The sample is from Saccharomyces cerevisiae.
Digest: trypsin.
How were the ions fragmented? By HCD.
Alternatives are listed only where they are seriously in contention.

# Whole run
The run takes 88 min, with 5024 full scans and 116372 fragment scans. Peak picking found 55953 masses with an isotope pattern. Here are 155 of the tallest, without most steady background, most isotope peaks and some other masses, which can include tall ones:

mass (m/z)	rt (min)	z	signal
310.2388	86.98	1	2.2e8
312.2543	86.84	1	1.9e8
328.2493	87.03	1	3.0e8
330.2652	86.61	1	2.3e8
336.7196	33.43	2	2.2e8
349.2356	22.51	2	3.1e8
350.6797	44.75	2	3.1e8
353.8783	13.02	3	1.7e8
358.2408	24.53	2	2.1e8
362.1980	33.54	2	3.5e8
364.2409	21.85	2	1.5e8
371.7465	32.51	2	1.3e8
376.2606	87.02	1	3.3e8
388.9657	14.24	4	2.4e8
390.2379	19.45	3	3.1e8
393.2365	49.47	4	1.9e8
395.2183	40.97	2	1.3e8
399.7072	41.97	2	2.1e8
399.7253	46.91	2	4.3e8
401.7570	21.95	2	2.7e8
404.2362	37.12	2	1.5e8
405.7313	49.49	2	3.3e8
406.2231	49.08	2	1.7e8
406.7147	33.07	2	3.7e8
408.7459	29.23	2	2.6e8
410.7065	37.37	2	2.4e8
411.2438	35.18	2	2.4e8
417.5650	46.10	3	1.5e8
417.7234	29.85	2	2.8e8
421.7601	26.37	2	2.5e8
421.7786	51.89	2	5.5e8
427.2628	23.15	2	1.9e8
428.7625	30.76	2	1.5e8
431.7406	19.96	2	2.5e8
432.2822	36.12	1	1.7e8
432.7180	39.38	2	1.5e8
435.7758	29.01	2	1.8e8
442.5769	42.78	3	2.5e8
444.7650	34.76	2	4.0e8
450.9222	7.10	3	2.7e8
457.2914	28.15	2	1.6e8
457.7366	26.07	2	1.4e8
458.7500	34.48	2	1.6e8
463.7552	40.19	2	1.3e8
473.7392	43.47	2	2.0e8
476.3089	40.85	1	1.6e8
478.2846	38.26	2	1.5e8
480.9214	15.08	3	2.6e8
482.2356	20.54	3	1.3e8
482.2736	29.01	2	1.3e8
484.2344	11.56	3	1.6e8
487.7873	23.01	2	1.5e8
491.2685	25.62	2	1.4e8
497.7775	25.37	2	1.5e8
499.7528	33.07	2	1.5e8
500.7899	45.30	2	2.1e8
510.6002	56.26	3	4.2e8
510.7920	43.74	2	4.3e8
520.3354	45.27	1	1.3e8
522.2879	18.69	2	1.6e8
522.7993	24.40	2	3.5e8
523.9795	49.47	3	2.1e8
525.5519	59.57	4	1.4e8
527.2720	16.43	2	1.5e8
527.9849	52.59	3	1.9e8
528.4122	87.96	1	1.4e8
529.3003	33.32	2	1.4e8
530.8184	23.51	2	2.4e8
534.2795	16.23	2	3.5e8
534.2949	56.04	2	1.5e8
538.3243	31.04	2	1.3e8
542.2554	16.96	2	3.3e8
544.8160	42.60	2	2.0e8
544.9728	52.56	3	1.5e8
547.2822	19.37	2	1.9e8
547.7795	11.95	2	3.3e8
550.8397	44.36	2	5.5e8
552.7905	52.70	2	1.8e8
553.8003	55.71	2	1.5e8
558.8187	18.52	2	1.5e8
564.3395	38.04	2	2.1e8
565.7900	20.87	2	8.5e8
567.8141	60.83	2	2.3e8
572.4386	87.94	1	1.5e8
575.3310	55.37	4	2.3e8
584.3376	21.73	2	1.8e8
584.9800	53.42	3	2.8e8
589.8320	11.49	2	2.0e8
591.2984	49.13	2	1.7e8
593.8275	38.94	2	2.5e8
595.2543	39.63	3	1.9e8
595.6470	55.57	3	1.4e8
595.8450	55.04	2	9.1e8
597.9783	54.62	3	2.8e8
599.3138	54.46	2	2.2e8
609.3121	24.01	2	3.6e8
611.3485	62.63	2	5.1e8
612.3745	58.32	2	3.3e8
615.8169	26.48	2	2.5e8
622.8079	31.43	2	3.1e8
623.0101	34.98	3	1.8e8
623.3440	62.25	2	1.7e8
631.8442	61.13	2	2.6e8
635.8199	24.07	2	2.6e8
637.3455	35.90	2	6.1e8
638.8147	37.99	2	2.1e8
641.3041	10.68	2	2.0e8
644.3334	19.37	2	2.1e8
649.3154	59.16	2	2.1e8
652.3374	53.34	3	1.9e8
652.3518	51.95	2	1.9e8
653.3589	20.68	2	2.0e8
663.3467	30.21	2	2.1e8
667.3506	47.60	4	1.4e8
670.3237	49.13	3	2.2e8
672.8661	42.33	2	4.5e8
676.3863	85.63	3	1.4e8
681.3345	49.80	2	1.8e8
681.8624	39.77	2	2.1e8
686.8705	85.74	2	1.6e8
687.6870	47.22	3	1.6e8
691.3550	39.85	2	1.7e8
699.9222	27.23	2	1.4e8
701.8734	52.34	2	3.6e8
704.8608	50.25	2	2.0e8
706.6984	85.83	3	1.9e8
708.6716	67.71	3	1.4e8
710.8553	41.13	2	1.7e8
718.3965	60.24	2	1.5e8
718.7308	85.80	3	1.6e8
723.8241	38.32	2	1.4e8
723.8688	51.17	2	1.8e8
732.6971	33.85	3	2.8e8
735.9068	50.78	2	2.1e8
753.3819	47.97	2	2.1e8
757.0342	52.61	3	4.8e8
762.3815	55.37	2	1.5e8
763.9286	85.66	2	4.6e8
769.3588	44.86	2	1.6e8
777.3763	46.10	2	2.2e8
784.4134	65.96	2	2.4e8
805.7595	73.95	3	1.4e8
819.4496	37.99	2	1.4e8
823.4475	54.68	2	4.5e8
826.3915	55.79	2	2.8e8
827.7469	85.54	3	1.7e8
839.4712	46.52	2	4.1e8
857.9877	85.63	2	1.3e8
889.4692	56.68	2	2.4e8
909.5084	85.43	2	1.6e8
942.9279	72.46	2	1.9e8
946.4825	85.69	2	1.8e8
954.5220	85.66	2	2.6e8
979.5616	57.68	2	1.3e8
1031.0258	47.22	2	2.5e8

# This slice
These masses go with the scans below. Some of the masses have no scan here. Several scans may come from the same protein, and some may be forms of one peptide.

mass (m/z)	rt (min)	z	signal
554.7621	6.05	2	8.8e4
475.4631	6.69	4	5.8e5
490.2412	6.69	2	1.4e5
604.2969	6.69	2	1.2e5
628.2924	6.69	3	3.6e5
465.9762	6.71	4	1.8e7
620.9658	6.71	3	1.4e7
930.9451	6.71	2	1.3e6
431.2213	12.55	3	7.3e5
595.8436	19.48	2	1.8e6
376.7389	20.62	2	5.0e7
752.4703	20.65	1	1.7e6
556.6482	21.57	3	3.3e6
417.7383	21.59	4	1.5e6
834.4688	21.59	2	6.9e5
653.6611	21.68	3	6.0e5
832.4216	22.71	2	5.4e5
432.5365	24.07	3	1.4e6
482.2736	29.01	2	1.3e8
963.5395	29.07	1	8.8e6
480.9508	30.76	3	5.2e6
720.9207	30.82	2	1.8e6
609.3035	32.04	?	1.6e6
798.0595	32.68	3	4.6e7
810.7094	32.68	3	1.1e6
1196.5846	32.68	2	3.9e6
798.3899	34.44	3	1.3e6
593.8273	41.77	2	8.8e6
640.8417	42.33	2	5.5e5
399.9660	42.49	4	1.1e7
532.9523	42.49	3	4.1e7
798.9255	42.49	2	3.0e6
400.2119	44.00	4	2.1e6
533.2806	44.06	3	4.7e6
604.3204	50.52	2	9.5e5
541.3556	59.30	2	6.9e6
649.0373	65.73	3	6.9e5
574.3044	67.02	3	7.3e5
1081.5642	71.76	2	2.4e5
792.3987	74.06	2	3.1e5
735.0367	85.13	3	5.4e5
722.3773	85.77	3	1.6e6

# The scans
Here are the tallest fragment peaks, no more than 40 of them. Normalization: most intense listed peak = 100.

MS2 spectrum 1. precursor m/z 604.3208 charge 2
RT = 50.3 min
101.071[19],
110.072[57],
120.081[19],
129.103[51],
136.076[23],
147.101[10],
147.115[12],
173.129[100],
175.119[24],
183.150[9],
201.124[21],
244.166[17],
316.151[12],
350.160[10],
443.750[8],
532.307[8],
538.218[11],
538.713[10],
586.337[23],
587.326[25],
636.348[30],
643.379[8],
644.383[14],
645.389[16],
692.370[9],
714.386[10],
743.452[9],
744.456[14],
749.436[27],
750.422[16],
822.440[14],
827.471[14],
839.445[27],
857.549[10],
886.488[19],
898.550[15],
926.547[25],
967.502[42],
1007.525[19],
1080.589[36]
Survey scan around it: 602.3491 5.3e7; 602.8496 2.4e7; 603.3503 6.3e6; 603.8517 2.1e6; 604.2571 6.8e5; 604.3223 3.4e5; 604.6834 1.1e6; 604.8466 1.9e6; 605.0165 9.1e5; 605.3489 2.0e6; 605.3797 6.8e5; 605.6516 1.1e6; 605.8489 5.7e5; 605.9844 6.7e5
Fragment annotation:
173.129 a2
129.103 y1-H2O
201.124 b2
120.081 immonium F
101.071 immonium Q
1007.525 y9
750.422 y6
316.151 b3
147.115 y1
Peptide call: SIDAAFQSLQK
Certainty: low, 55%
Source protein: ATP synthase subunit 5, mitochondrial (ATP5, P09457), if the peptide is right

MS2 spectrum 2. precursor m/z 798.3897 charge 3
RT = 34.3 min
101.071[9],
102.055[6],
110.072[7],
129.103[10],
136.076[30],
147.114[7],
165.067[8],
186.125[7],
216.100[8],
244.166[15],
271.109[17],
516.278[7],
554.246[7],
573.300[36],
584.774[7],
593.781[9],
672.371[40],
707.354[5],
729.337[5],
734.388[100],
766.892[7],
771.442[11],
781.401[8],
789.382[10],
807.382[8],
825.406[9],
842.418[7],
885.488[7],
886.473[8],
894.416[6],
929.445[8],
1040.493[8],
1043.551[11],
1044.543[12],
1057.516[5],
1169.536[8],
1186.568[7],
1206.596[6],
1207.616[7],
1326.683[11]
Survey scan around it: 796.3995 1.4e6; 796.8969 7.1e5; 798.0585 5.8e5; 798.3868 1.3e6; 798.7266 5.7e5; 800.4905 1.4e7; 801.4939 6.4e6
Fragment annotation:
672.371 y7
573.300 y6
136.076 immonium Y
244.166 y2
1044.543 y11
771.442 y8
129.103 y1-H2O
825.406 b8-NH3
101.071 a1
593.781 b11²⁺
1169.536 b11-NH3
886.473 y9
216.100 int SQ
1040.493 b10-NH3
929.445 b9
110.072 immonium H
147.114 y1
554.246 b5-NH3
584.774 b11-H2O²⁺
1186.568 b11
1207.616 y12
516.278 y5
842.418 b8
102.055 immonium E
1057.516 b10
729.337 b7
Peptide call: QGTFHASISQEYGTN[+0.9840]VVGGTNPK
Certainty: fairly high, 85%
Competing matches: QGTFHASISQEYGTNVVGGTNPK picked at isotope +1 (very low, 10%)
Either deamidation, or the instrument picked a heavier isotope.
Source protein: Succinate--CoA ligase [ADP-forming] subunit alpha, mitochondrial (LSC1, P53598)

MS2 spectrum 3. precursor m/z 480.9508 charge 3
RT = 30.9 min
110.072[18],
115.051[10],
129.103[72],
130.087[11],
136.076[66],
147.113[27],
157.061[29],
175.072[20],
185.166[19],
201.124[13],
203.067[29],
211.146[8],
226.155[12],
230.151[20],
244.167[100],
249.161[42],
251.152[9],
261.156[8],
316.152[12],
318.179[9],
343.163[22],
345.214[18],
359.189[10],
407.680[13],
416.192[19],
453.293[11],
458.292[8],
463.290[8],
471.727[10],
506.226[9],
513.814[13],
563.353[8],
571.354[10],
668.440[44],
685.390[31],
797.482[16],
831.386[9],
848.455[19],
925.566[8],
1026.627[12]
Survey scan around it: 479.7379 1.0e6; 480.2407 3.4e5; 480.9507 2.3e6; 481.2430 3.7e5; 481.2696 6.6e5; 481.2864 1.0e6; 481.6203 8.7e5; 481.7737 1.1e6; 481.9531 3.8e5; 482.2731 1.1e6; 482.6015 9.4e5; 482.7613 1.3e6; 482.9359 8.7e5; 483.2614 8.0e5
Fragment annotation:
244.167 y2
129.103 y1-H2O
668.440 y6
203.067 b2
147.113 y1
230.151 int TK
175.072 a2
345.214 y3
797.482 y7
513.814 y9²⁺
201.124 int VT
316.152 b3
1026.627 y9
226.155 y2-H2O
130.087 y1-NH3
458.292 y4
463.290 y8²⁺
925.566 y8
563.353 y10²⁺
211.146 int PL
Peptide call: SDLVTKEPLITPK
Certainty: high, 99%
Source protein: Iron-sulfur assembly protein 2 (ISA2, Q12425)

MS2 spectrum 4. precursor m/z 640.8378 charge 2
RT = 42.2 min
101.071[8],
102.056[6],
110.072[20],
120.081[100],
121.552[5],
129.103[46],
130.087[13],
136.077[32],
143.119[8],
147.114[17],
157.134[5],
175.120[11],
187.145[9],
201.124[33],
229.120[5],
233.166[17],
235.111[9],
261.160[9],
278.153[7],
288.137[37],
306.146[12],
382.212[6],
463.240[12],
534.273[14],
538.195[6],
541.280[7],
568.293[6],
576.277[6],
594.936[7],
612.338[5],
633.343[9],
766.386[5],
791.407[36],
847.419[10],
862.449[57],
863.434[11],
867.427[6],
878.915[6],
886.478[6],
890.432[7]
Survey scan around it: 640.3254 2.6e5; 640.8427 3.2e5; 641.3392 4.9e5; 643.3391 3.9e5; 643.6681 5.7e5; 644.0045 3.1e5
Fragment annotation:
120.081 immonium F
862.449 y9
129.103 y1-H2O
288.137 b3-H2O
791.407 y8
201.124 int TV
147.114 y1
233.166 int FI-CO
534.273 y5
130.087 y1-NH3
306.146 b3
463.240 y4
633.343 y6
261.160 int FI
235.111 int SF
101.071 immonium Q
278.153 y2
Peptide call: ASFIAGTVAGQMK
Certainty: high, 99%
Source protein: Succinate--CoA ligase [ADP-forming] subunit alpha, mitochondrial (LSC1, P53598)

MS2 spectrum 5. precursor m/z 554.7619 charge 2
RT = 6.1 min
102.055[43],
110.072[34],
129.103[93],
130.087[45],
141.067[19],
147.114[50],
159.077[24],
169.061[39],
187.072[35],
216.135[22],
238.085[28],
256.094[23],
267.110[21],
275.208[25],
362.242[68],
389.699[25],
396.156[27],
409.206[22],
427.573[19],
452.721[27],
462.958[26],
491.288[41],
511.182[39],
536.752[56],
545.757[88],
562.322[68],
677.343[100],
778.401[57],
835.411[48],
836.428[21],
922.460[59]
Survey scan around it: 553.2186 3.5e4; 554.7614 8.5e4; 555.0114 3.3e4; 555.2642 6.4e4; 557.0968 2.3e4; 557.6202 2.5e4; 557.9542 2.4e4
Fragment annotation:
677.343 y6
129.103 y1-H2O
545.757 precursor-H2O²⁺
362.242 y3
562.322 y5
922.460 y9
778.401 y7
147.114 y1
835.411 y8
130.087 y1-NH3
102.055 a1
491.288 y4
169.061 b2-H2O
187.072 b2
452.721 y9-H2O²⁺
389.699 y7²⁺
275.208 y2
159.077 a2
256.094 b3-H2O
409.206 y8-H2O²⁺
216.135 int SK
Peptide call: EGSGTDAESKK
Certainty: high, 99%
Source protein: Succinate--CoA ligase [ADP-forming] subunit alpha, mitochondrial (LSC1, P53598)

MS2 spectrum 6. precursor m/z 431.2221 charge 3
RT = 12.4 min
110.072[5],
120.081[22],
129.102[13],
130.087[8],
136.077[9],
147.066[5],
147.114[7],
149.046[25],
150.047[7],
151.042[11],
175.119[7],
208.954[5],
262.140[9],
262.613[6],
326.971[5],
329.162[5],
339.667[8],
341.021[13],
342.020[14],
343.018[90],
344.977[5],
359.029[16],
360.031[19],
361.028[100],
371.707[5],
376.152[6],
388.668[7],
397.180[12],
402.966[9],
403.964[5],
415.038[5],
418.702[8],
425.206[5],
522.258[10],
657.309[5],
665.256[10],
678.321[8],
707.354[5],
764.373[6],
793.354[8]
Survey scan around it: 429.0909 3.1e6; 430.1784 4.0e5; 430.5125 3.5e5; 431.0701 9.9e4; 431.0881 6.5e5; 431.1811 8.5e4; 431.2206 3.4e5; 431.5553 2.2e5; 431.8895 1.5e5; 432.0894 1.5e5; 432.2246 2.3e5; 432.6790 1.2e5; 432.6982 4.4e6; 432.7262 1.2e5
Fragment annotation:
120.081 immonium F
129.102 y1-H2O
522.258 y4
136.077 immonium Y
262.140 y2
130.087 y1-NH3
147.114 y1
657.309 b5
329.162 b5²⁺
425.206 y3
110.072 immonium H
Peptide call: FHRESIPYDK
Certainty: fairly high, 90%
Source protein: Succinate--CoA ligase [ADP-forming] subunit alpha, mitochondrial (LSC1, P53598)

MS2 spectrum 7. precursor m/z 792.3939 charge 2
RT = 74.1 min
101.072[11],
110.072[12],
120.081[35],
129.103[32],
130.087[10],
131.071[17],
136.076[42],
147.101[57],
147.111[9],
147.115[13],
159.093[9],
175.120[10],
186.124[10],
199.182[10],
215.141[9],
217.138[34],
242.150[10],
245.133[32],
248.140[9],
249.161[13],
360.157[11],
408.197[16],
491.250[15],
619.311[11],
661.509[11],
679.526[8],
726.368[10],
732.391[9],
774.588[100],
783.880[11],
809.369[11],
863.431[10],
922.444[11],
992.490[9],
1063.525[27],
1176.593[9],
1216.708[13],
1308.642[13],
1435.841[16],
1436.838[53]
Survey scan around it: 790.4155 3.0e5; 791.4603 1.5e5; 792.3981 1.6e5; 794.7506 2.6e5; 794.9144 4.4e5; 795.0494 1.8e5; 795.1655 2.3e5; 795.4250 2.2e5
Fragment annotation:
136.076 immonium Y
217.138 a2
245.133 b2
129.103 y1-H2O
1063.525 y9
408.197 b3
491.250 y4
147.115 y1
783.880 precursor-NH3²⁺
619.311 y5
101.072 immonium Q
863.431 y7
130.087 y1-NH3
732.391 y6
1176.593 y10
992.490 y8
Peptide call: MLYIAEMLQTQDK
Certainty: high, 99%
Source protein: Succinate--CoA ligase [ADP-forming] subunit alpha, mitochondrial (LSC1, P53598)

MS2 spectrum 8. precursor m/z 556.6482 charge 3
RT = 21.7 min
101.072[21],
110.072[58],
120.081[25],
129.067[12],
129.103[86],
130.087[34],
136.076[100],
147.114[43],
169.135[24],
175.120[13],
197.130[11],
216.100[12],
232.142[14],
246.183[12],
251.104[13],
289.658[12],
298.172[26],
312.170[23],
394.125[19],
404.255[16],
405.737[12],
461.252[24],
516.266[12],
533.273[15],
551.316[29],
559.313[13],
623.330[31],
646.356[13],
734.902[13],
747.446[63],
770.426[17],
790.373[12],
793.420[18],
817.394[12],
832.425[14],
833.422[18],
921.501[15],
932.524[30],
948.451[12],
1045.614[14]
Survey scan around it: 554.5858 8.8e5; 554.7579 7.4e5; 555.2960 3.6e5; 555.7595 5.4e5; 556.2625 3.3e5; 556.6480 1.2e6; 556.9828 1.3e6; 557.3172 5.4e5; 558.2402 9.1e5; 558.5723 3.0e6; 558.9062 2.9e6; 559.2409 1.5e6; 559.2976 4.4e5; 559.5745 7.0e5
Fragment annotation:
129.103 y1-H2O
747.446 y7
110.072 immonium H
147.114 y1
130.087 y1-NH3
623.330 b6
932.524 y9
551.316 y5
120.081 b3-H2O²⁺
461.252 b9²⁺
169.135 int PV-CO
312.170 b6²⁺
101.072 immonium Q
770.426 y15²⁺
404.255 y4
921.501 b9
1045.614 y10
559.313 b11²⁺
734.902 y14²⁺
246.183 y2
129.067 int AG
197.130 int PV
Peptide call: KAGQTHLGQPVFASVK
Certainty: high, 99%
Source protein: Succinate--CoA ligase [ADP-forming] subunit alpha, mitochondrial (LSC1, P53598)

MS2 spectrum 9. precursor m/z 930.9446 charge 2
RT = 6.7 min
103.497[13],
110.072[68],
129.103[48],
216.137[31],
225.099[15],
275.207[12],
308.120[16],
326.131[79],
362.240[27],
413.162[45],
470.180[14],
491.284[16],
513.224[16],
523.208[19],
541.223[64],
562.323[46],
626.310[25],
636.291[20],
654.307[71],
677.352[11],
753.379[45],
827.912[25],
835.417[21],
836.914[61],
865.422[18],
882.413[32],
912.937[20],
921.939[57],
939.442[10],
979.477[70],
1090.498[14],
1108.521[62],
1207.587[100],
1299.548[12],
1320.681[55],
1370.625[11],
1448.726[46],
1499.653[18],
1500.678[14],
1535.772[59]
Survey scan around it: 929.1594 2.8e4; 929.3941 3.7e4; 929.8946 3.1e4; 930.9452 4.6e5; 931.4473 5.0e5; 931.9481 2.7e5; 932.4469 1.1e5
Relative to scan 5, the neutral mass is about 752.37 Da heavier. The peaks in common include scan 5's y2, y3, y4, y5, y6 and y8. Moved by the same mass: that scan's b2 to 939.442 (b10 here).
Fragment annotation:
1207.587 y12
326.131 b3
654.307 b7
979.477 y10
110.072 immonium H
541.223 b6
1108.521 y11
836.914 y17²⁺
1535.772 y16
921.939 precursor-H2O²⁺
1320.681 y13
129.103 y1-H2O
562.323 y5
1448.726 y15
753.379 b8
413.162 b4
882.413 b9
216.137 int SK
362.240 y3
827.912 y17-H2O²⁺
626.310 a7
835.417 y8
636.291 b7-H2O
523.208 b6-H2O
865.422 y18²⁺
1499.653 b16
491.284 y4
308.120 b3-H2O
513.224 a6
225.099 int HS
1090.498 y11-H2O
470.180 b5
275.207 y2
1299.548 b14
1370.625 b15
677.352 y6
939.442 b10
Peptide call: MGHSGAIVEGSGTDAESKK
Certainty: high, 99%
Source protein: Succinate--CoA ligase [ADP-forming] subunit alpha, mitochondrial (LSC1, P53598)

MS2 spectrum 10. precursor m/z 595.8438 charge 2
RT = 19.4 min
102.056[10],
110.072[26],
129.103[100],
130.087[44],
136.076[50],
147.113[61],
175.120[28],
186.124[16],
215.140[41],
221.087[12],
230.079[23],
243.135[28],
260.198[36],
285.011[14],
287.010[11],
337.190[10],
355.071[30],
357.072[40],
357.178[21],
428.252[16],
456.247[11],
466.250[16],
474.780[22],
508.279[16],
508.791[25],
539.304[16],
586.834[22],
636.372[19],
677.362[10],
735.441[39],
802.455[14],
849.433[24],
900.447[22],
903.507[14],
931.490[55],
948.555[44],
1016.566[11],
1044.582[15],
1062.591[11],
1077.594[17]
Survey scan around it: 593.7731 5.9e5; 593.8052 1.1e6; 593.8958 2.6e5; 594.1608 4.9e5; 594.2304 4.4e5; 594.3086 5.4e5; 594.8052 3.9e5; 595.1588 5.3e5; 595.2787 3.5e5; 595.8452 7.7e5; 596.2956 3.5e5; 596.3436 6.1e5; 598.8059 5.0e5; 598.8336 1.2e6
Fragment annotation:
129.103 y1-H2O
147.113 y1
931.490 b8
130.087 y1-NH3
948.555 y8
215.140 a2
735.441 y6
260.198 y2
243.135 b2
474.780 y8²⁺
586.834 precursor-H2O²⁺
357.178 b3
636.372 y5
1077.594 y9
466.250 b8²⁺
508.279 y4
539.304 y9²⁺
428.252 a4
1044.582 b9
456.247 b4
102.056 immonium E
Peptide call: LENVVKPEIK with a sodium ion in place of a proton (+21.982 Da) (unlocalised)
Certainty: fairly high, 90%
Source protein: ATP synthase subunit 5, mitochondrial (ATP5, P09457)

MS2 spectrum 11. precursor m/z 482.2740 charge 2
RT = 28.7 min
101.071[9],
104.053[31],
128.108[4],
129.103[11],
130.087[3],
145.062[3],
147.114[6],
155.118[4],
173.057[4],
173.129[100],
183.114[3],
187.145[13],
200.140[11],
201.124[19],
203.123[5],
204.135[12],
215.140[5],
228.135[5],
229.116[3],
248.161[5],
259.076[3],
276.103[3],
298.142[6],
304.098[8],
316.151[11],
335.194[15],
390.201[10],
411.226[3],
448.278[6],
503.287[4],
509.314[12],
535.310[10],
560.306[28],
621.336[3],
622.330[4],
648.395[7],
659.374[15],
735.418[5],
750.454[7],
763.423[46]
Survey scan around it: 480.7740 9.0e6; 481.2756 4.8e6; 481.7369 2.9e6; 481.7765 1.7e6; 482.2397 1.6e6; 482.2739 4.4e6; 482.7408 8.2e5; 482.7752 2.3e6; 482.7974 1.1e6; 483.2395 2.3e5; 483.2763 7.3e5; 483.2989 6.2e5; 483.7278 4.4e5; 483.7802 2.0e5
Fragment annotation:
173.129 a2
763.423 y7
201.124 b2
335.194 y3
316.151 b3
129.103 y1-H2O
535.310 y5
648.395 y6
147.114 y1
298.142 b3-H2O
448.278 y4
248.161 y2
411.226 b4-H2O
130.087 y1-NH3
183.114 b2-H2O
Peptide call: TVDLSISTK
Certainty: high, 99%
Source protein: ATP synthase subunit 5, mitochondrial (ATP5, P09457)

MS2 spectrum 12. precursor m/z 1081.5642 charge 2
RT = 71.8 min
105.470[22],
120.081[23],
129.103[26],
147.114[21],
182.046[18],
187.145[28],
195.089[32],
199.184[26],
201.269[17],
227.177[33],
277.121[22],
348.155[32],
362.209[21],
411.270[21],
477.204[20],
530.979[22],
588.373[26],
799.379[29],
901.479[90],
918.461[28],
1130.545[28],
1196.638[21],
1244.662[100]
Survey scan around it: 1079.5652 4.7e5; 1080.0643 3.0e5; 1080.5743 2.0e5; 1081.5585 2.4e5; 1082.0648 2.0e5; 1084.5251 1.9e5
Fragment annotation: none
Peptide call: not identified

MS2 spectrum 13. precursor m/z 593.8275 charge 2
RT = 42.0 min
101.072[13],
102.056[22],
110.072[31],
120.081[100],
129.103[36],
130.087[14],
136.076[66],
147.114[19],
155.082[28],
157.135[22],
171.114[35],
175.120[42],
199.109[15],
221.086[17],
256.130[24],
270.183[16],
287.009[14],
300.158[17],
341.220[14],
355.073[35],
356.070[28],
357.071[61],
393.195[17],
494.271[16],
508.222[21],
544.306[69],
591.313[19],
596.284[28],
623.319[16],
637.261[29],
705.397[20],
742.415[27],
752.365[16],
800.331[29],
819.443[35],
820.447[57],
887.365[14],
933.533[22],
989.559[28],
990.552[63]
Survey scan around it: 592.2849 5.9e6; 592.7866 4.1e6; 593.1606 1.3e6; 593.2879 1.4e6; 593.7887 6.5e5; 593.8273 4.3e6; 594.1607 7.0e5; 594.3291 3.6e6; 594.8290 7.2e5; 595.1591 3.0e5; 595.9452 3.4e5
Fragment annotation:
175.120 y1
171.114 a2
256.130 b3
102.056 immonium E
591.313 y5
199.109 b2
Peptide call: TPGLNLSISER
Certainty: fairly high, 90%
Source protein: Iron-sulfur assembly protein 2 (ISA2, Q12425)

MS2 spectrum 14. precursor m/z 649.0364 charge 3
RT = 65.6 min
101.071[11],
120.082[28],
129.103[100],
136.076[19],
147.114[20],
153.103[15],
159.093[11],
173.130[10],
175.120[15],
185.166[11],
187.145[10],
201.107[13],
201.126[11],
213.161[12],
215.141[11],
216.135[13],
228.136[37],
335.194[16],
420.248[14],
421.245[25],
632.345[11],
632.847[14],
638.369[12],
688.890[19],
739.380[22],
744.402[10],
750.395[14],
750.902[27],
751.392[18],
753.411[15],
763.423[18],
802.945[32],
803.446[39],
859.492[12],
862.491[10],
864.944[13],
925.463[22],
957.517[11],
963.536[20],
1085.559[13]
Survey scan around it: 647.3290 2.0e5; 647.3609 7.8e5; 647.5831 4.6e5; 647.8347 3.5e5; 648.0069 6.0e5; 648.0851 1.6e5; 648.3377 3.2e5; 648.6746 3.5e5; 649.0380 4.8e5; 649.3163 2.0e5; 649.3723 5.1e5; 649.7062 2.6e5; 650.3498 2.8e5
Relative to scan 11, the neutral mass is about 981.55 Da heavier. The peaks in common include scan 11's y1, y3 and y7.
Fragment annotation:
129.103 y1-H2O
803.446 y15²⁺ isotope
228.136 b3
802.945 y15²⁺
147.114 y1
963.536 y9
688.890 y13²⁺
763.423 y7
335.194 y3
753.411 y14²⁺
632.847 y12²⁺ isotope
859.492 y16²⁺
159.093 y3-H2O²⁺
632.345 y12²⁺
862.491 y8
744.402 y14-H2O²⁺
Peptide call: GGLIVELGDKTVDLSISTK
Certainty: high, 99%
Source protein: ATP synthase subunit 5, mitochondrial (ATP5, P09457)

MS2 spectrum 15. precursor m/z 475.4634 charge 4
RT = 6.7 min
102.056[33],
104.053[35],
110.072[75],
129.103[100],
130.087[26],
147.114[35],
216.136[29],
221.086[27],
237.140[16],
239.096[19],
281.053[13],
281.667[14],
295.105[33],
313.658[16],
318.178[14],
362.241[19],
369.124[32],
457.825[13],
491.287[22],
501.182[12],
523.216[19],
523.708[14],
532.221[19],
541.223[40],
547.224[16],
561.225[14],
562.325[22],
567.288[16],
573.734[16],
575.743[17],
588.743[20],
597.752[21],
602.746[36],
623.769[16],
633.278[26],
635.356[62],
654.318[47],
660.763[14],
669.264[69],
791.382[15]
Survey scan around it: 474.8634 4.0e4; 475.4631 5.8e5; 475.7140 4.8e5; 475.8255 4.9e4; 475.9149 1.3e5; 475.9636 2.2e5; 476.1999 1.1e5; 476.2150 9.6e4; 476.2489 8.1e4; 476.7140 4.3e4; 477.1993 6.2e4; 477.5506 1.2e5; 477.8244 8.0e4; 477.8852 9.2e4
Fragment annotation:
129.103 y1-H2O
110.072 immonium H
669.264 b14²⁺
654.318 b7
541.223 b6
602.746 b13-H2O²⁺
104.053 immonium M
147.114 y1
102.056 immonium E
216.136 int SK
130.087 y1-NH3
562.325 y5
491.287 y4
362.241 y3
523.216 b6-H2O
573.734 y11²⁺
237.140 y4-H2O²⁺
523.708 b11-H2O²⁺
561.225 b12²⁺
281.667 y5²⁺
Peptide call: MGHSGAIVEGSGTDAESKK with a calcium ion in place of two protons (+37.947 Da); the site is not settled
Certainty: low, 40%
Source protein: Succinate--CoA ligase [ADP-forming] subunit alpha, mitochondrial (LSC1, P53598), if the peptide is right

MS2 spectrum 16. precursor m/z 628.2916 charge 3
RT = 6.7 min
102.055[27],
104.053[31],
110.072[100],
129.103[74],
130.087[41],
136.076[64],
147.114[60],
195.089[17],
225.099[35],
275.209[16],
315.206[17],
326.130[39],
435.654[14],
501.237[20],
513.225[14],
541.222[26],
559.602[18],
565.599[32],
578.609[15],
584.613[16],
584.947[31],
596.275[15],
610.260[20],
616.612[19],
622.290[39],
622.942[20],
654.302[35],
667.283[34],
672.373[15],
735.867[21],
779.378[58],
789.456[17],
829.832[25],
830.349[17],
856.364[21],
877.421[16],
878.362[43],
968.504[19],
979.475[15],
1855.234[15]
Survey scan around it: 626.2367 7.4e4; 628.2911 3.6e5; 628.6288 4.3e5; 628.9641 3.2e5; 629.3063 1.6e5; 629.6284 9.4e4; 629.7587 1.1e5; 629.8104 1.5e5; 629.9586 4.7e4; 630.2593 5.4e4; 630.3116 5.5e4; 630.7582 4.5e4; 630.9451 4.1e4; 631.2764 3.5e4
Fragment annotation:
110.072 immonium H
129.103 y1-H2O
147.114 y1
779.378 y16²⁺
130.087 y1-NH3
326.130 b3
622.290 precursor-H2O³⁺
654.302 b7
225.099 int HS
104.053 immonium M
584.947 y18³⁺ isotope
102.055 immonium E
541.222 b6
735.867 y15²⁺
195.089 int GH
584.613 y18³⁺
275.209 y2
979.475 y10
513.225 a6
Peptide call: MGHSGAIVEGSGTDAESKK with a sodium ion in place of a proton (+21.982 Da); the site is not settled
Certainty: low, 40%
Source protein: Succinate--CoA ligase [ADP-forming] subunit alpha, mitochondrial (LSC1, P53598), if the peptide is right

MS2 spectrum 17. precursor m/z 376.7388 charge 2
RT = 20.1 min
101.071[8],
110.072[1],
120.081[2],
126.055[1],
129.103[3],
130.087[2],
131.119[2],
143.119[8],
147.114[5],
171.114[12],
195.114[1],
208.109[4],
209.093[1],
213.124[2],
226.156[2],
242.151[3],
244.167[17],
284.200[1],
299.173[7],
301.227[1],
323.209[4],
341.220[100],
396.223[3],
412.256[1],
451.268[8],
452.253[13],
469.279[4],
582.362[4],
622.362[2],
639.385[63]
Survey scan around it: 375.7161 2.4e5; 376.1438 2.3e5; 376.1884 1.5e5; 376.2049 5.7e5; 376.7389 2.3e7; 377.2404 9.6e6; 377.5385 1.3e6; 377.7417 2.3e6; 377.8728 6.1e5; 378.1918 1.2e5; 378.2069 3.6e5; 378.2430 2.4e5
Fragment annotation:
341.220 y3
639.385 y6
244.167 y2
452.253 y4-NH3
171.114 b2
143.119 a2
451.268 y4-H2O
101.071 immonium Q
299.173 int GIQ
147.114 y1
469.279 y4
323.209 y3-H2O
582.362 y5
242.151 int IQ
129.103 y1-H2O
396.223 int GIQP
226.156 y2-H2O
622.362 y6-NH3
130.087 y1-NH3
195.114 int PP
284.200 b3
412.256 b4
Peptide call: IGIQPPK
Certainty: high, 99%
Source protein: Succinate--CoA ligase [ADP-forming] subunit alpha, mitochondrial (LSC1, P53598)

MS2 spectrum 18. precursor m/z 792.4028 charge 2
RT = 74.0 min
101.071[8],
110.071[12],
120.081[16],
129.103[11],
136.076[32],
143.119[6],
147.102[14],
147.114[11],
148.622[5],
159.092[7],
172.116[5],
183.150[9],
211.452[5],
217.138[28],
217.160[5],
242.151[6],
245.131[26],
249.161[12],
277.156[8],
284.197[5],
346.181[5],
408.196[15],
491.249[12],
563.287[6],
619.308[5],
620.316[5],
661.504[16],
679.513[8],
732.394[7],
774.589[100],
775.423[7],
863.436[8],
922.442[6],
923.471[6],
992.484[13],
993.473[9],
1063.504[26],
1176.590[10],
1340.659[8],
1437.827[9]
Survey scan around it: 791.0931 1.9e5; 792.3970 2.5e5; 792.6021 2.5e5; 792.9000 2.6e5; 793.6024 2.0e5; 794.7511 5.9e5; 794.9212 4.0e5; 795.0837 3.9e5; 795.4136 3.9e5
Same precursor as scan 7 and at about the same time. Recurring here: scan 7's y1, y4, y5, y6, y7, y8, y9 and y10.
Fragment annotation:
136.076 immonium Y
217.138 a2
1063.504 y9
245.131 b2
408.196 b3
992.484 y8
491.249 y4
129.103 y1-H2O
147.114 y1
1176.590 y10
863.436 y7
101.071 immonium Q
732.394 y6
619.308 y5
Peptide call: MLYIAEMLQTQDK
Certainty: fairly high, 90%
Source protein: Succinate--CoA ligase [ADP-forming] subunit alpha, mitochondrial (LSC1, P53598)

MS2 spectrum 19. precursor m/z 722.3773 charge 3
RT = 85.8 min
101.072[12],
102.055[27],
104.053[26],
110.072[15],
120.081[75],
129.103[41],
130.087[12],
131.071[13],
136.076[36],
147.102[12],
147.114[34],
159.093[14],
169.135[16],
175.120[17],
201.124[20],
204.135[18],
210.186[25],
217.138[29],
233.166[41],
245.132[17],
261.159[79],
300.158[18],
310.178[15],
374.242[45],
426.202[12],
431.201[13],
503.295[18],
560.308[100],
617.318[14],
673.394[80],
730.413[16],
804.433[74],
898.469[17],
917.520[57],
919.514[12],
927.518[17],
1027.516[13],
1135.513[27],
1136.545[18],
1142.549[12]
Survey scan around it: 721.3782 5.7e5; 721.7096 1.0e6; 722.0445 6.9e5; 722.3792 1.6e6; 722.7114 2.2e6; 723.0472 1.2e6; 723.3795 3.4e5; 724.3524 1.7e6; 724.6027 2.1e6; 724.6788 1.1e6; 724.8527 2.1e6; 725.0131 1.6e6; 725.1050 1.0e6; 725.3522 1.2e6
Fragment annotation:
560.308 y6
673.394 y7
261.159 b2
120.081 immonium F
804.433 y8
917.520 y9
374.242 b3
129.103 y1-H2O
233.166 a2
147.114 y1
217.138 int IM-CO
1135.513 b10
102.055 immonium E
104.053 immonium M
300.158 int EGI
204.135 y2
503.295 b4
245.132 int IM
431.201 int MLGE
130.087 y1-NH3
Peptide call: LFLEDETTEGIIMLGEIGGK
Certainty: high, 99%
Source protein: Succinate--CoA ligase [ADP-forming] subunit alpha, mitochondrial (LSC1, P53598)

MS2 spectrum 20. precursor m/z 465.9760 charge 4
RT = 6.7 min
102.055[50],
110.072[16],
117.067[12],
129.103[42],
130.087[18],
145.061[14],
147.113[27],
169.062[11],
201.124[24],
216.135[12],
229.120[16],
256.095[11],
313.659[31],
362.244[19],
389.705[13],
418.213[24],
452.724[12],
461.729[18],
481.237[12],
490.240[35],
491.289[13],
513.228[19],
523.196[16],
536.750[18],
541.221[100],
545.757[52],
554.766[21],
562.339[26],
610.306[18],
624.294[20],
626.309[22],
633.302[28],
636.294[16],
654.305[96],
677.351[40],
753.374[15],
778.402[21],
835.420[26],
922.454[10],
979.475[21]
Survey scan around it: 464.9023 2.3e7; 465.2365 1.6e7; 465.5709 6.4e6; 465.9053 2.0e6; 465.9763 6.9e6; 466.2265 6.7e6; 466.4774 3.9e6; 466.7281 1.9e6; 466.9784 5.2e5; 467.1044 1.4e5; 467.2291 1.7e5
The same neutral mass as scan 9, in a different charge state and at about the same time. Recurring here: scan 9's b6, b7, b8, y3, y4, y6, y8 and y10.
Fragment annotation:
541.221 b6
654.305 b7
545.757 y11-H2O²⁺
102.055 immonium E
129.103 y1-H2O
677.351 y6
490.240 y10²⁺
147.113 y1
835.420 y8
418.213 y8²⁺
201.124 int VE-CO
626.309 a7
778.402 y7
979.475 y10
554.766 y11²⁺
362.244 y3
513.228 a6
130.087 y1-NH3
461.729 y9²⁺
636.294 b7-H2O
229.120 int VE
110.072 immonium H
753.374 b8
145.061 int SG
389.705 y7²⁺
491.289 y4
481.237 y10-H2O²⁺
452.724 y9-H2O²⁺
216.135 int SK
117.067 int SG-CO
922.454 y9
Peptide call: MGHSGAIVEGSGTDAESKK
Certainty: high, 99%
Source protein: Succinate--CoA ligase [ADP-forming] subunit alpha, mitochondrial (LSC1, P53598)

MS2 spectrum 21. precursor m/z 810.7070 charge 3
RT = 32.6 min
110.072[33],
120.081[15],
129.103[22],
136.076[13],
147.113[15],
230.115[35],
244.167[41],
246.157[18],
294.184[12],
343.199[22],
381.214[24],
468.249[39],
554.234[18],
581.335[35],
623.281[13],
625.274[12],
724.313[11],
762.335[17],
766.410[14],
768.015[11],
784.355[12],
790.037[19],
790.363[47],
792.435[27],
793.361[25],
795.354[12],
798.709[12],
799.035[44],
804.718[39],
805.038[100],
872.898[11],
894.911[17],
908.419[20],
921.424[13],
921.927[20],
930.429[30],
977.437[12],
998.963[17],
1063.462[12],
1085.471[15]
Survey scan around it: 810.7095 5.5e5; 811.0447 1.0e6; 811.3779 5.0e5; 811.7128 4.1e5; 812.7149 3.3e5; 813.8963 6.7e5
Fragment annotation:
805.038 precursor-NH3³⁺
244.167 y2
110.072 immonium H
930.429 y18²⁺
129.103 y1-H2O
921.927 y18-H2O²⁺ isotope
554.234 b5-NH3
894.911 y17²⁺
998.963 y19²⁺
147.113 y1
120.081 immonium F
1085.471 b21-NH3²⁺
921.424 y18-H2O²⁺
136.076 immonium Y
625.274 b6-NH3
Peptide call: QGTFHASISQEYGTNVVGGTNPK + a calcium ion in place of two protons (+37.947 Da) (site open)
Certainty: low, 40%
Source protein: Succinate--CoA ligase [ADP-forming] subunit alpha, mitochondrial (LSC1, P53598), if the peptide is right

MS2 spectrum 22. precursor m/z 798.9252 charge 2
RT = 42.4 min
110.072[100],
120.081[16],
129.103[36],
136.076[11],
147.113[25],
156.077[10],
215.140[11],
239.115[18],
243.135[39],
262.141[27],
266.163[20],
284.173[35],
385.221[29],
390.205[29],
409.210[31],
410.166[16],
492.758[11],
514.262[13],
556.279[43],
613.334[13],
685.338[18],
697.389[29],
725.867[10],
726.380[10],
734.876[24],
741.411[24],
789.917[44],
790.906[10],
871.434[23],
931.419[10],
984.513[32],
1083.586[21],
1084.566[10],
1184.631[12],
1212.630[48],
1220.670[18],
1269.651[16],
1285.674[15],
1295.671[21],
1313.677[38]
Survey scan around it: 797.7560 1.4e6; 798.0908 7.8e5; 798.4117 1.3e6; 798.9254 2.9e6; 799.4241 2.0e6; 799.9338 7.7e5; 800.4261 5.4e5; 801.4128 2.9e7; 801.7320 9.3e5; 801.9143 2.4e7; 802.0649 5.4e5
Fragment annotation:
110.072 immonium H
1212.630 b11
789.917 precursor-H2O²⁺
1313.677 b12
129.103 y1-H2O
284.173 y2
984.513 b9
385.221 y3
147.113 y1
741.411 y13²⁺
871.434 b8
1083.586 b10
1295.671 b12-H2O
266.163 y2-H2O
239.115 int TH
1285.674 a12
613.334 y5
514.262 y4
1184.631 a11
492.758 b9²⁺
725.867 b13²⁺
Peptide call: DRNSVIDAIVETHK
Certainty: high, 99%
Source protein: ATP synthase subunit 5, mitochondrial (ATP5, P09457)

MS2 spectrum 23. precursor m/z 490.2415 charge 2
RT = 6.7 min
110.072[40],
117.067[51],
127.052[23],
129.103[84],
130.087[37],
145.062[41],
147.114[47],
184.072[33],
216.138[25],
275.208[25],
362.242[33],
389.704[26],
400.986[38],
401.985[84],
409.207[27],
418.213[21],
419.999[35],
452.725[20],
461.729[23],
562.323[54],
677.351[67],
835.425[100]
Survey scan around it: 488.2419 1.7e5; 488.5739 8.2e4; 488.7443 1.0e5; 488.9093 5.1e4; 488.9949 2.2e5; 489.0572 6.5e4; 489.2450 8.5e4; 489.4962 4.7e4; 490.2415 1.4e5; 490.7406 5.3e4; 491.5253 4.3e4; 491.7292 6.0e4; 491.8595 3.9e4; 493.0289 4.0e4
Relative to scan 5, the neutral mass is about 129.04 Da lighter. Recurring here: that scan's y1, y2, y3, y5, y6, y7²⁺ and y8.
Fragment annotation:
835.425 y8
129.103 y1-H2O
677.351 y6
562.323 y5
117.067 a2
147.114 y1
145.062 b2
130.087 y1-NH3
184.072 b3-H2O
362.242 y3
409.207 y8-H2O²⁺
389.704 y7²⁺
216.138 int SK
275.208 y2
127.052 b2-H2O
461.729 y9²⁺
418.213 y8²⁺
452.725 y9-H2O²⁺
Peptide call: GSGTDAESKK
Certainty: high, 99%
Source protein: Succinate--CoA ligase [ADP-forming] subunit alpha, mitochondrial (LSC1, P53598)

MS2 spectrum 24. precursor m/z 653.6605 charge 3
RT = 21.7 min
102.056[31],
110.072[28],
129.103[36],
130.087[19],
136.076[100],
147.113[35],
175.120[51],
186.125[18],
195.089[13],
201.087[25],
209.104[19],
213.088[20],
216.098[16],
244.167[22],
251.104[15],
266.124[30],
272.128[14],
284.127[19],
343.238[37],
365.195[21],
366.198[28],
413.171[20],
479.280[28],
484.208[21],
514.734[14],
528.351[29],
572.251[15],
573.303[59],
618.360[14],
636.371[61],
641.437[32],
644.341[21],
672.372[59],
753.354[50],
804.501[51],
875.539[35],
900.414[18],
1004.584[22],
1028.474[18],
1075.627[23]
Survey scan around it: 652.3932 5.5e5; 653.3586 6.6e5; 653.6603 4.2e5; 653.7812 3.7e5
Against scan 2, the neutral mass is about 434.19 Da lighter. The peaks in common include that scan's y1, y2, y6 and y7.
Fragment annotation:
136.076 immonium Y
573.303 y6
672.372 y7
753.354 b7
129.103 y1-H2O
147.113 y1
102.056 immonium E
110.072 immonium H
244.167 y2
209.104 b2
130.087 y1-NH3
216.098 int GGT
Peptide call: HASISQEYGTNVVGGTNPK
Certainty: fairly high, 90%
Source protein: Succinate--CoA ligase [ADP-forming] subunit alpha, mitochondrial (LSC1, P53598)

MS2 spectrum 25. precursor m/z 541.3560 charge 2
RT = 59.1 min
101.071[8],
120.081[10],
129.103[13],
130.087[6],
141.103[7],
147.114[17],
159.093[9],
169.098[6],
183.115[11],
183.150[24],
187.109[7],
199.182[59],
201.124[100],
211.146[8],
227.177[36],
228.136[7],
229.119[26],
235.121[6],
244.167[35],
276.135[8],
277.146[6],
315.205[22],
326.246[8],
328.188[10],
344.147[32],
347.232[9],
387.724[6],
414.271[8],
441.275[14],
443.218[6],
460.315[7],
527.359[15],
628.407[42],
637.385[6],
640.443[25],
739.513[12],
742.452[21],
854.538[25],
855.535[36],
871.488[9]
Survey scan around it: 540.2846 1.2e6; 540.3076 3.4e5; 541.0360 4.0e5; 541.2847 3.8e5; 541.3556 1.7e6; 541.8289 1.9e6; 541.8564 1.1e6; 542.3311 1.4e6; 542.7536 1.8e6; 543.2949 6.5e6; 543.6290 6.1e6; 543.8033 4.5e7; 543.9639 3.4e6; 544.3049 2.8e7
Fragment annotation:
199.182 a2
628.407 y6
855.535 y8
227.177 b2
742.452 y7
147.114 y1
129.103 y1-H2O
347.232 y3
460.315 y4
130.087 y1-NH3
Peptide call: LLLNPALSLK
Certainty: high, 99%
Source protein: ATP synthase subunit 5, mitochondrial (ATP5, P09457)

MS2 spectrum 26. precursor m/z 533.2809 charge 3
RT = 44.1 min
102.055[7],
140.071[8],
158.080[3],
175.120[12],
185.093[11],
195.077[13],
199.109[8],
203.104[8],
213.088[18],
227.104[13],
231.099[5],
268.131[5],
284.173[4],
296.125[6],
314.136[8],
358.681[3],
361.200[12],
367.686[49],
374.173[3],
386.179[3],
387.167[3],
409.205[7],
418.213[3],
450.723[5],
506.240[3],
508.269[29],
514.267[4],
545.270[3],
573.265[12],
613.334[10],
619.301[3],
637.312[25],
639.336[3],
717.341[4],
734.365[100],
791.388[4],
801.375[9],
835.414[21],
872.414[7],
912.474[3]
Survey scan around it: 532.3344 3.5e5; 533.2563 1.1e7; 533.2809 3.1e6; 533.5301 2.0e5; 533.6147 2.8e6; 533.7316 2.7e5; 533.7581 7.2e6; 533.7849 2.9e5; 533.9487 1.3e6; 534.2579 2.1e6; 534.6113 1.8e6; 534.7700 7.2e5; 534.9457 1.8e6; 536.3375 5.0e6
Compared with scan 22, the neutral mass is about 0.99 Da heavier. Recurring here: scan 22's y2, y4 and y5. Shifted by that mass: that scan's b8 to 872.414.
Fragment annotation:
573.265 b5
613.334 y5
801.375 b7
872.414 b8
102.055 immonium E
514.267 y4
284.173 y2
912.474 y8
545.270 a5
387.167 b3
Peptide call: DRN[+0.9840]SVIDAIVETHK
Certainty: fairly high, 85%
Source protein: ATP synthase subunit 5, mitochondrial (ATP5, P09457)

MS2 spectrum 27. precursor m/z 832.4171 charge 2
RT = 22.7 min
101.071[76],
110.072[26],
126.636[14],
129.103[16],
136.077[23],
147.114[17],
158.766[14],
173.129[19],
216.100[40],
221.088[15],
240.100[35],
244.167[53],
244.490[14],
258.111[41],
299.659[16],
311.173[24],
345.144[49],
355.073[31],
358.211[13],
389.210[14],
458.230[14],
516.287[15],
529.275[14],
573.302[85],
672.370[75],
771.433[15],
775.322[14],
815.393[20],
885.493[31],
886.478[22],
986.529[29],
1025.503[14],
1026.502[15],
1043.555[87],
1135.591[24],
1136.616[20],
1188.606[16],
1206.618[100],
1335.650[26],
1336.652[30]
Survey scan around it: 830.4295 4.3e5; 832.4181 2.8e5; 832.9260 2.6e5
Against scan 24, the neutral mass is about 295.14 Da lighter. The peaks in common include that scan's y1, y2, y6 and y7.
Fragment annotation:
1206.618 y12
1043.555 y11
573.302 y6
101.071 immonium Q
672.370 y7
244.167 y2
345.144 int SQE
258.111 int QE
216.100 int SQ
240.100 int QE-H2O
885.493 y9
1336.652 y13 isotope
986.529 y10
1335.650 y13
311.173 b3-H2O
136.077 immonium Y
173.129 a2
147.114 y1
129.103 y1-H2O
1188.606 y12-H2O
516.287 y5
771.433 y8
458.230 b4
358.211 y3
Peptide call: ISQEYGTNVVGGTNPK
Certainty: high, 99%
Source protein: Succinate--CoA ligase [ADP-forming] subunit alpha, mitochondrial (LSC1, P53598)

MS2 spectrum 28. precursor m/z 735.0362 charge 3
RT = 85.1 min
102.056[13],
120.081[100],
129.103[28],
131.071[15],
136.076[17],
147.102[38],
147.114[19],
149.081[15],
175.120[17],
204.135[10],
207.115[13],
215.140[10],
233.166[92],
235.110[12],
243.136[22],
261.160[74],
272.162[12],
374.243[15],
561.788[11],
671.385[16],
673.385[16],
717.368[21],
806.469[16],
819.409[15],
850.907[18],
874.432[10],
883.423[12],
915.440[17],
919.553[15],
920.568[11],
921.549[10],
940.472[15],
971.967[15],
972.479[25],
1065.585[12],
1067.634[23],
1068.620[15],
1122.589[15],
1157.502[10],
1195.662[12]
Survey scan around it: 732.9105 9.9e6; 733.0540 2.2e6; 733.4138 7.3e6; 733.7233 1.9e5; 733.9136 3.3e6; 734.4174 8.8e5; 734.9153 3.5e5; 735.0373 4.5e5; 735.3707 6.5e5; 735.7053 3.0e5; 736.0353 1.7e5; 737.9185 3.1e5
Fragment annotation:
120.081 immonium F
233.166 a2
261.160 b2
129.103 y1-H2O
243.136 y5-H2O²⁺
147.114 y1
850.907 y16²⁺
915.440 y17²⁺
673.385 y7
971.967 y18²⁺
374.243 b3
102.056 immonium E
883.423 y17-CH4SO²⁺
1157.502 b10
204.135 y2
Peptide call: LFLEDETTEGIIM[+15.9949]LGEIGGK and a sodium ion in place of a proton (+21.982 Da), position not fixed by the fragments
Certainty: low, 40%
Source protein: Succinate--CoA ligase [ADP-forming] subunit alpha, mitochondrial (LSC1, P53598), if the peptide is right

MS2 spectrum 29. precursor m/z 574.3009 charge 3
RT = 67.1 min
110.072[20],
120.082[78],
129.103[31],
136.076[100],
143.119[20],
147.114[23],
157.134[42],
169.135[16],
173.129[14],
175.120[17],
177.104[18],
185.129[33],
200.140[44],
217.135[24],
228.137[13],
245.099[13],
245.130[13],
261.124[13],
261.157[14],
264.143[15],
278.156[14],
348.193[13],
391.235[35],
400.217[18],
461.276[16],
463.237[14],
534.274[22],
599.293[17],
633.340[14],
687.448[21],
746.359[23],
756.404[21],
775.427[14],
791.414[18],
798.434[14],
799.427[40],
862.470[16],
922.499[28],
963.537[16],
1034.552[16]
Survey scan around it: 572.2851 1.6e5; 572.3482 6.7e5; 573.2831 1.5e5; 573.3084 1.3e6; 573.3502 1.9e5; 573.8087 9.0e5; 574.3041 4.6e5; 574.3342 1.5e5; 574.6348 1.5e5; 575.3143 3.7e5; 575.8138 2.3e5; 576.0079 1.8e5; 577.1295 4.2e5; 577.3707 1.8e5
Against scan 4, this peptide measures about 440.22 Da heavier. Shared peaks include that scan's y1, y2, y4, y5, y6 and y8. Shifted by that mass: that scan's b3 to 746.359 (b7 here).
Fragment annotation:
120.082 immonium F
129.103 y1-H2O
147.114 y1
746.359 b7
534.274 y5
791.414 y8
599.293 b6
463.237 y4
633.340 y6
278.156 y2
245.099 b2
348.193 int SFI
228.137 int VAG
Peptide call: PM[+15.9949]PVASFIAGTVAGQMK
Certainty: high, 99%
Source protein: Succinate--CoA ligase [ADP-forming] subunit alpha, mitochondrial (LSC1, P53598)

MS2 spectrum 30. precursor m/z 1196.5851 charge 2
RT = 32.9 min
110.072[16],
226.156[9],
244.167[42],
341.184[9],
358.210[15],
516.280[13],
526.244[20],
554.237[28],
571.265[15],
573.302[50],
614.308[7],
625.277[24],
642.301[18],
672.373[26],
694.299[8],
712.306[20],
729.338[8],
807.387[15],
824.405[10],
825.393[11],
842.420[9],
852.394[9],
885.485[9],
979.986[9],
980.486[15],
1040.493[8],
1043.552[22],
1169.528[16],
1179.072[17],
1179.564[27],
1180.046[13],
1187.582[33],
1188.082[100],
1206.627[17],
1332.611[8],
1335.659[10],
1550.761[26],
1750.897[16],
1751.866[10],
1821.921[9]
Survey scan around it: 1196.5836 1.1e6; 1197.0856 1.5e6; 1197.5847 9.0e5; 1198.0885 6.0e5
Against scan 2, this peptide measures about 0.99 Da lighter. The peaks in common include that scan's b7, b8, y2, y5, y6 and y7. Shifted by that mass: that scan's y9 to 885.485, y11 to 1043.552, y12 to 1206.627.
Fragment annotation:
1188.082 precursor-NH3²⁺
573.302 y6
244.167 y2
1187.582 precursor-H2O²⁺
554.237 b5-NH3
672.373 y7
1550.761 y15
625.277 b6-NH3
1043.552 y11
712.306 b7-NH3
642.301 b6
1206.627 y12
110.072 immonium H
1169.528 b11-NH3
571.265 b5
980.486 y19²⁺ isotope
358.210 y3
516.280 y5
825.393 b8-NH3
1335.659 y13
824.405 b8-H2O
226.156 y2-H2O
1821.921 y18
885.485 y9
979.986 y19²⁺
852.394 b16-NH3²⁺
341.184 y3-NH3
842.420 b8
729.338 b7
1040.493 b10-NH3
614.308 a6
Peptide call: QGTFHASISQEYGTNVVGGTNPK
Certainty: high, 99%
Source protein: Succinate--CoA ligase [ADP-forming] subunit alpha, mitochondrial (LSC1, P53598)

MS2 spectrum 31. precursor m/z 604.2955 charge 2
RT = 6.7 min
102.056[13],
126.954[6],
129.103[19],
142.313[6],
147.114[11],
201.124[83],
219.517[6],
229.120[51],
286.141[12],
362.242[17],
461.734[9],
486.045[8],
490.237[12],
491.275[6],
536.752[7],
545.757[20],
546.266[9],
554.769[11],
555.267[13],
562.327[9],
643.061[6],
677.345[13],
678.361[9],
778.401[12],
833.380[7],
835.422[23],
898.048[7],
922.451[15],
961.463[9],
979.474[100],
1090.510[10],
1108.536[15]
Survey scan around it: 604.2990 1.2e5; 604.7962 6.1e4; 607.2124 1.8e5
Compared with scan 5, this peptide measures about 99.07 Da heavier. The peaks in common include scan 5's y1, y3, y5, y6, y7, y8 and y9. Shifted by that mass: scan 5's b2 to 286.141 (b3 here).
Fragment annotation:
979.474 y10
201.124 a2
229.120 b2
835.422 y8
545.757 y11-H2O²⁺
129.103 y1-H2O
362.242 y3
1108.536 y11
922.451 y9
677.345 y6
102.056 immonium E
555.267 y11²⁺ isotope
490.237 y10²⁺
778.401 y7
286.141 b3
147.114 y1
554.769 y11²⁺
1090.510 y11-H2O
961.463 y10-H2O
461.734 y9²⁺
562.327 y5
491.275 y4
Peptide call: VEGSGTDAESKK
Certainty: high, 99%
Source protein: Succinate--CoA ligase [ADP-forming] subunit alpha, mitochondrial (LSC1, P53598)

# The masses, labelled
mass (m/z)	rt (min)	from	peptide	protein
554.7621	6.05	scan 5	EGSGTDAESKK	LSC1
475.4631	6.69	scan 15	MGHSGAIVEGSGTDAESKK with a calcium ion in place of two protons (+37.947 Da); the site is not settled (only a guess)	LSC1, if the peptide is right
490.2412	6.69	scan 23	GSGTDAESKK	LSC1
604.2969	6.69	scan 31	VEGSGTDAESKK	LSC1
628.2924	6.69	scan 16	MGHSGAIVEGSGTDAESKK plus a sodium ion in place of a proton (+21.982 Da), site not determined (only a guess)	LSC1, if the peptide is right
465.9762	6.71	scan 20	MGHSGAIVEGSGTDAESKK	LSC1
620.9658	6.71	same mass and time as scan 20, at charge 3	MGHSGAIVEGSGTDAESKK	LSC1
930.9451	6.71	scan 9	MGHSGAIVEGSGTDAESKK	LSC1
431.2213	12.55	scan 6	FHRESIPYDK	LSC1
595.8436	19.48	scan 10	LENVVKPEIK plus a sodium ion in place of a proton (+21.982 Da), site not determined	ATP5
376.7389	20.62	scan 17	IGIQPPK	LSC1
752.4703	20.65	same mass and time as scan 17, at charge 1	IGIQPPK	LSC1
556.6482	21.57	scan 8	KAGQTHLGQPVFASVK	LSC1
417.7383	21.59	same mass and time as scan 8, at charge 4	KAGQTHLGQPVFASVK	LSC1
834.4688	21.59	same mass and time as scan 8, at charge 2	KAGQTHLGQPVFASVK	LSC1
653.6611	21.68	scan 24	HASISQEYGTNVVGGTNPK	LSC1
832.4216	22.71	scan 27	ISQEYGTNVVGGTNPK	LSC1
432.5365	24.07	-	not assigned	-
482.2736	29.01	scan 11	TVDLSISTK	ATP5
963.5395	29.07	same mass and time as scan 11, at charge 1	TVDLSISTK	ATP5
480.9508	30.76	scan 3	SDLVTKEPLITPK	ISA2
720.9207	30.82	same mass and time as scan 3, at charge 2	SDLVTKEPLITPK	ISA2
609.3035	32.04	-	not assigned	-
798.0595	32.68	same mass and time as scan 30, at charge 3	QGTFHASISQEYGTNVVGGTNPK	LSC1
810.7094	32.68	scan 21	QGTFHASISQEYGTNVVGGTNPK with a calcium ion in place of two protons (+37.947 Da); the site is not settled (only a guess)	LSC1, if the peptide is right
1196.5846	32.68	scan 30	QGTFHASISQEYGTNVVGGTNPK	LSC1
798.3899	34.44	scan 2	QGTFHASISQEYGTN[+0.9840]VVGGTNPK	LSC1
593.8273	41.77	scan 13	TPGLNLSISER	ISA2
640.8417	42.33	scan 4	ASFIAGTVAGQMK	LSC1
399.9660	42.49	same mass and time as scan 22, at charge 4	DRNSVIDAIVETHK	ATP5
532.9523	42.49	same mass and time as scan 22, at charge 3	DRNSVIDAIVETHK	ATP5
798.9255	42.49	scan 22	DRNSVIDAIVETHK	ATP5
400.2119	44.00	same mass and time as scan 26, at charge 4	DRN[+0.9840]SVIDAIVETHK	ATP5
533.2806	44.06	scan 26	DRN[+0.9840]SVIDAIVETHK	ATP5
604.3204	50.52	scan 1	SIDAAFQSLQK (uncertain)	ATP5, if the peptide is right
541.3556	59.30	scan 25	LLLNPALSLK	ATP5
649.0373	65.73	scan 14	GGLIVELGDKTVDLSISTK	ATP5
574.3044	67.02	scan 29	PM[+15.9949]PVASFIAGTVAGQMK	LSC1
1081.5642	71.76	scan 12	not assigned	-
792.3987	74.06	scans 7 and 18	MLYIAEMLQTQDK	LSC1
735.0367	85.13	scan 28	LFLEDETTEGIIM[+15.9949]LGEIGGK with a sodium ion in place of a proton (+21.982 Da) (unlocalised) (only a guess)	LSC1, if the peptide is right
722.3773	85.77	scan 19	LFLEDETTEGIIMLGEIGGK	LSC1

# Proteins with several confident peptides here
- Scans 2, 4, 5, 6, 7, 8, 9, 17, 18, 19, 20, 23, 24, 27, 29, 30 and 31: 14 peptides of Succinate--CoA ligase [ADP-forming] subunit alpha, mitochondrial (LSC1, P53598). These scans cover residues 17-26, 48-86, 133-145, 165-171, 224-243, 262-278 and 282-300 of its 329 residues. Scans 15, 16, 21 and 28 may belong here too.
- Scans 3 and 13: 2 peptides of Iron-sulfur assembly protein 2 (ISA2, Q12425). These scans cover residues 36-48 and 54-64 of its 185 residues.
- Scans 10, 11, 14, 22, 25 and 26: 5 peptides of ATP synthase subunit 5, mitochondrial (ATP5, P09457). These scans cover residues 73-96 and 172-200 of its 212 residues. Scan 1 may belong here too.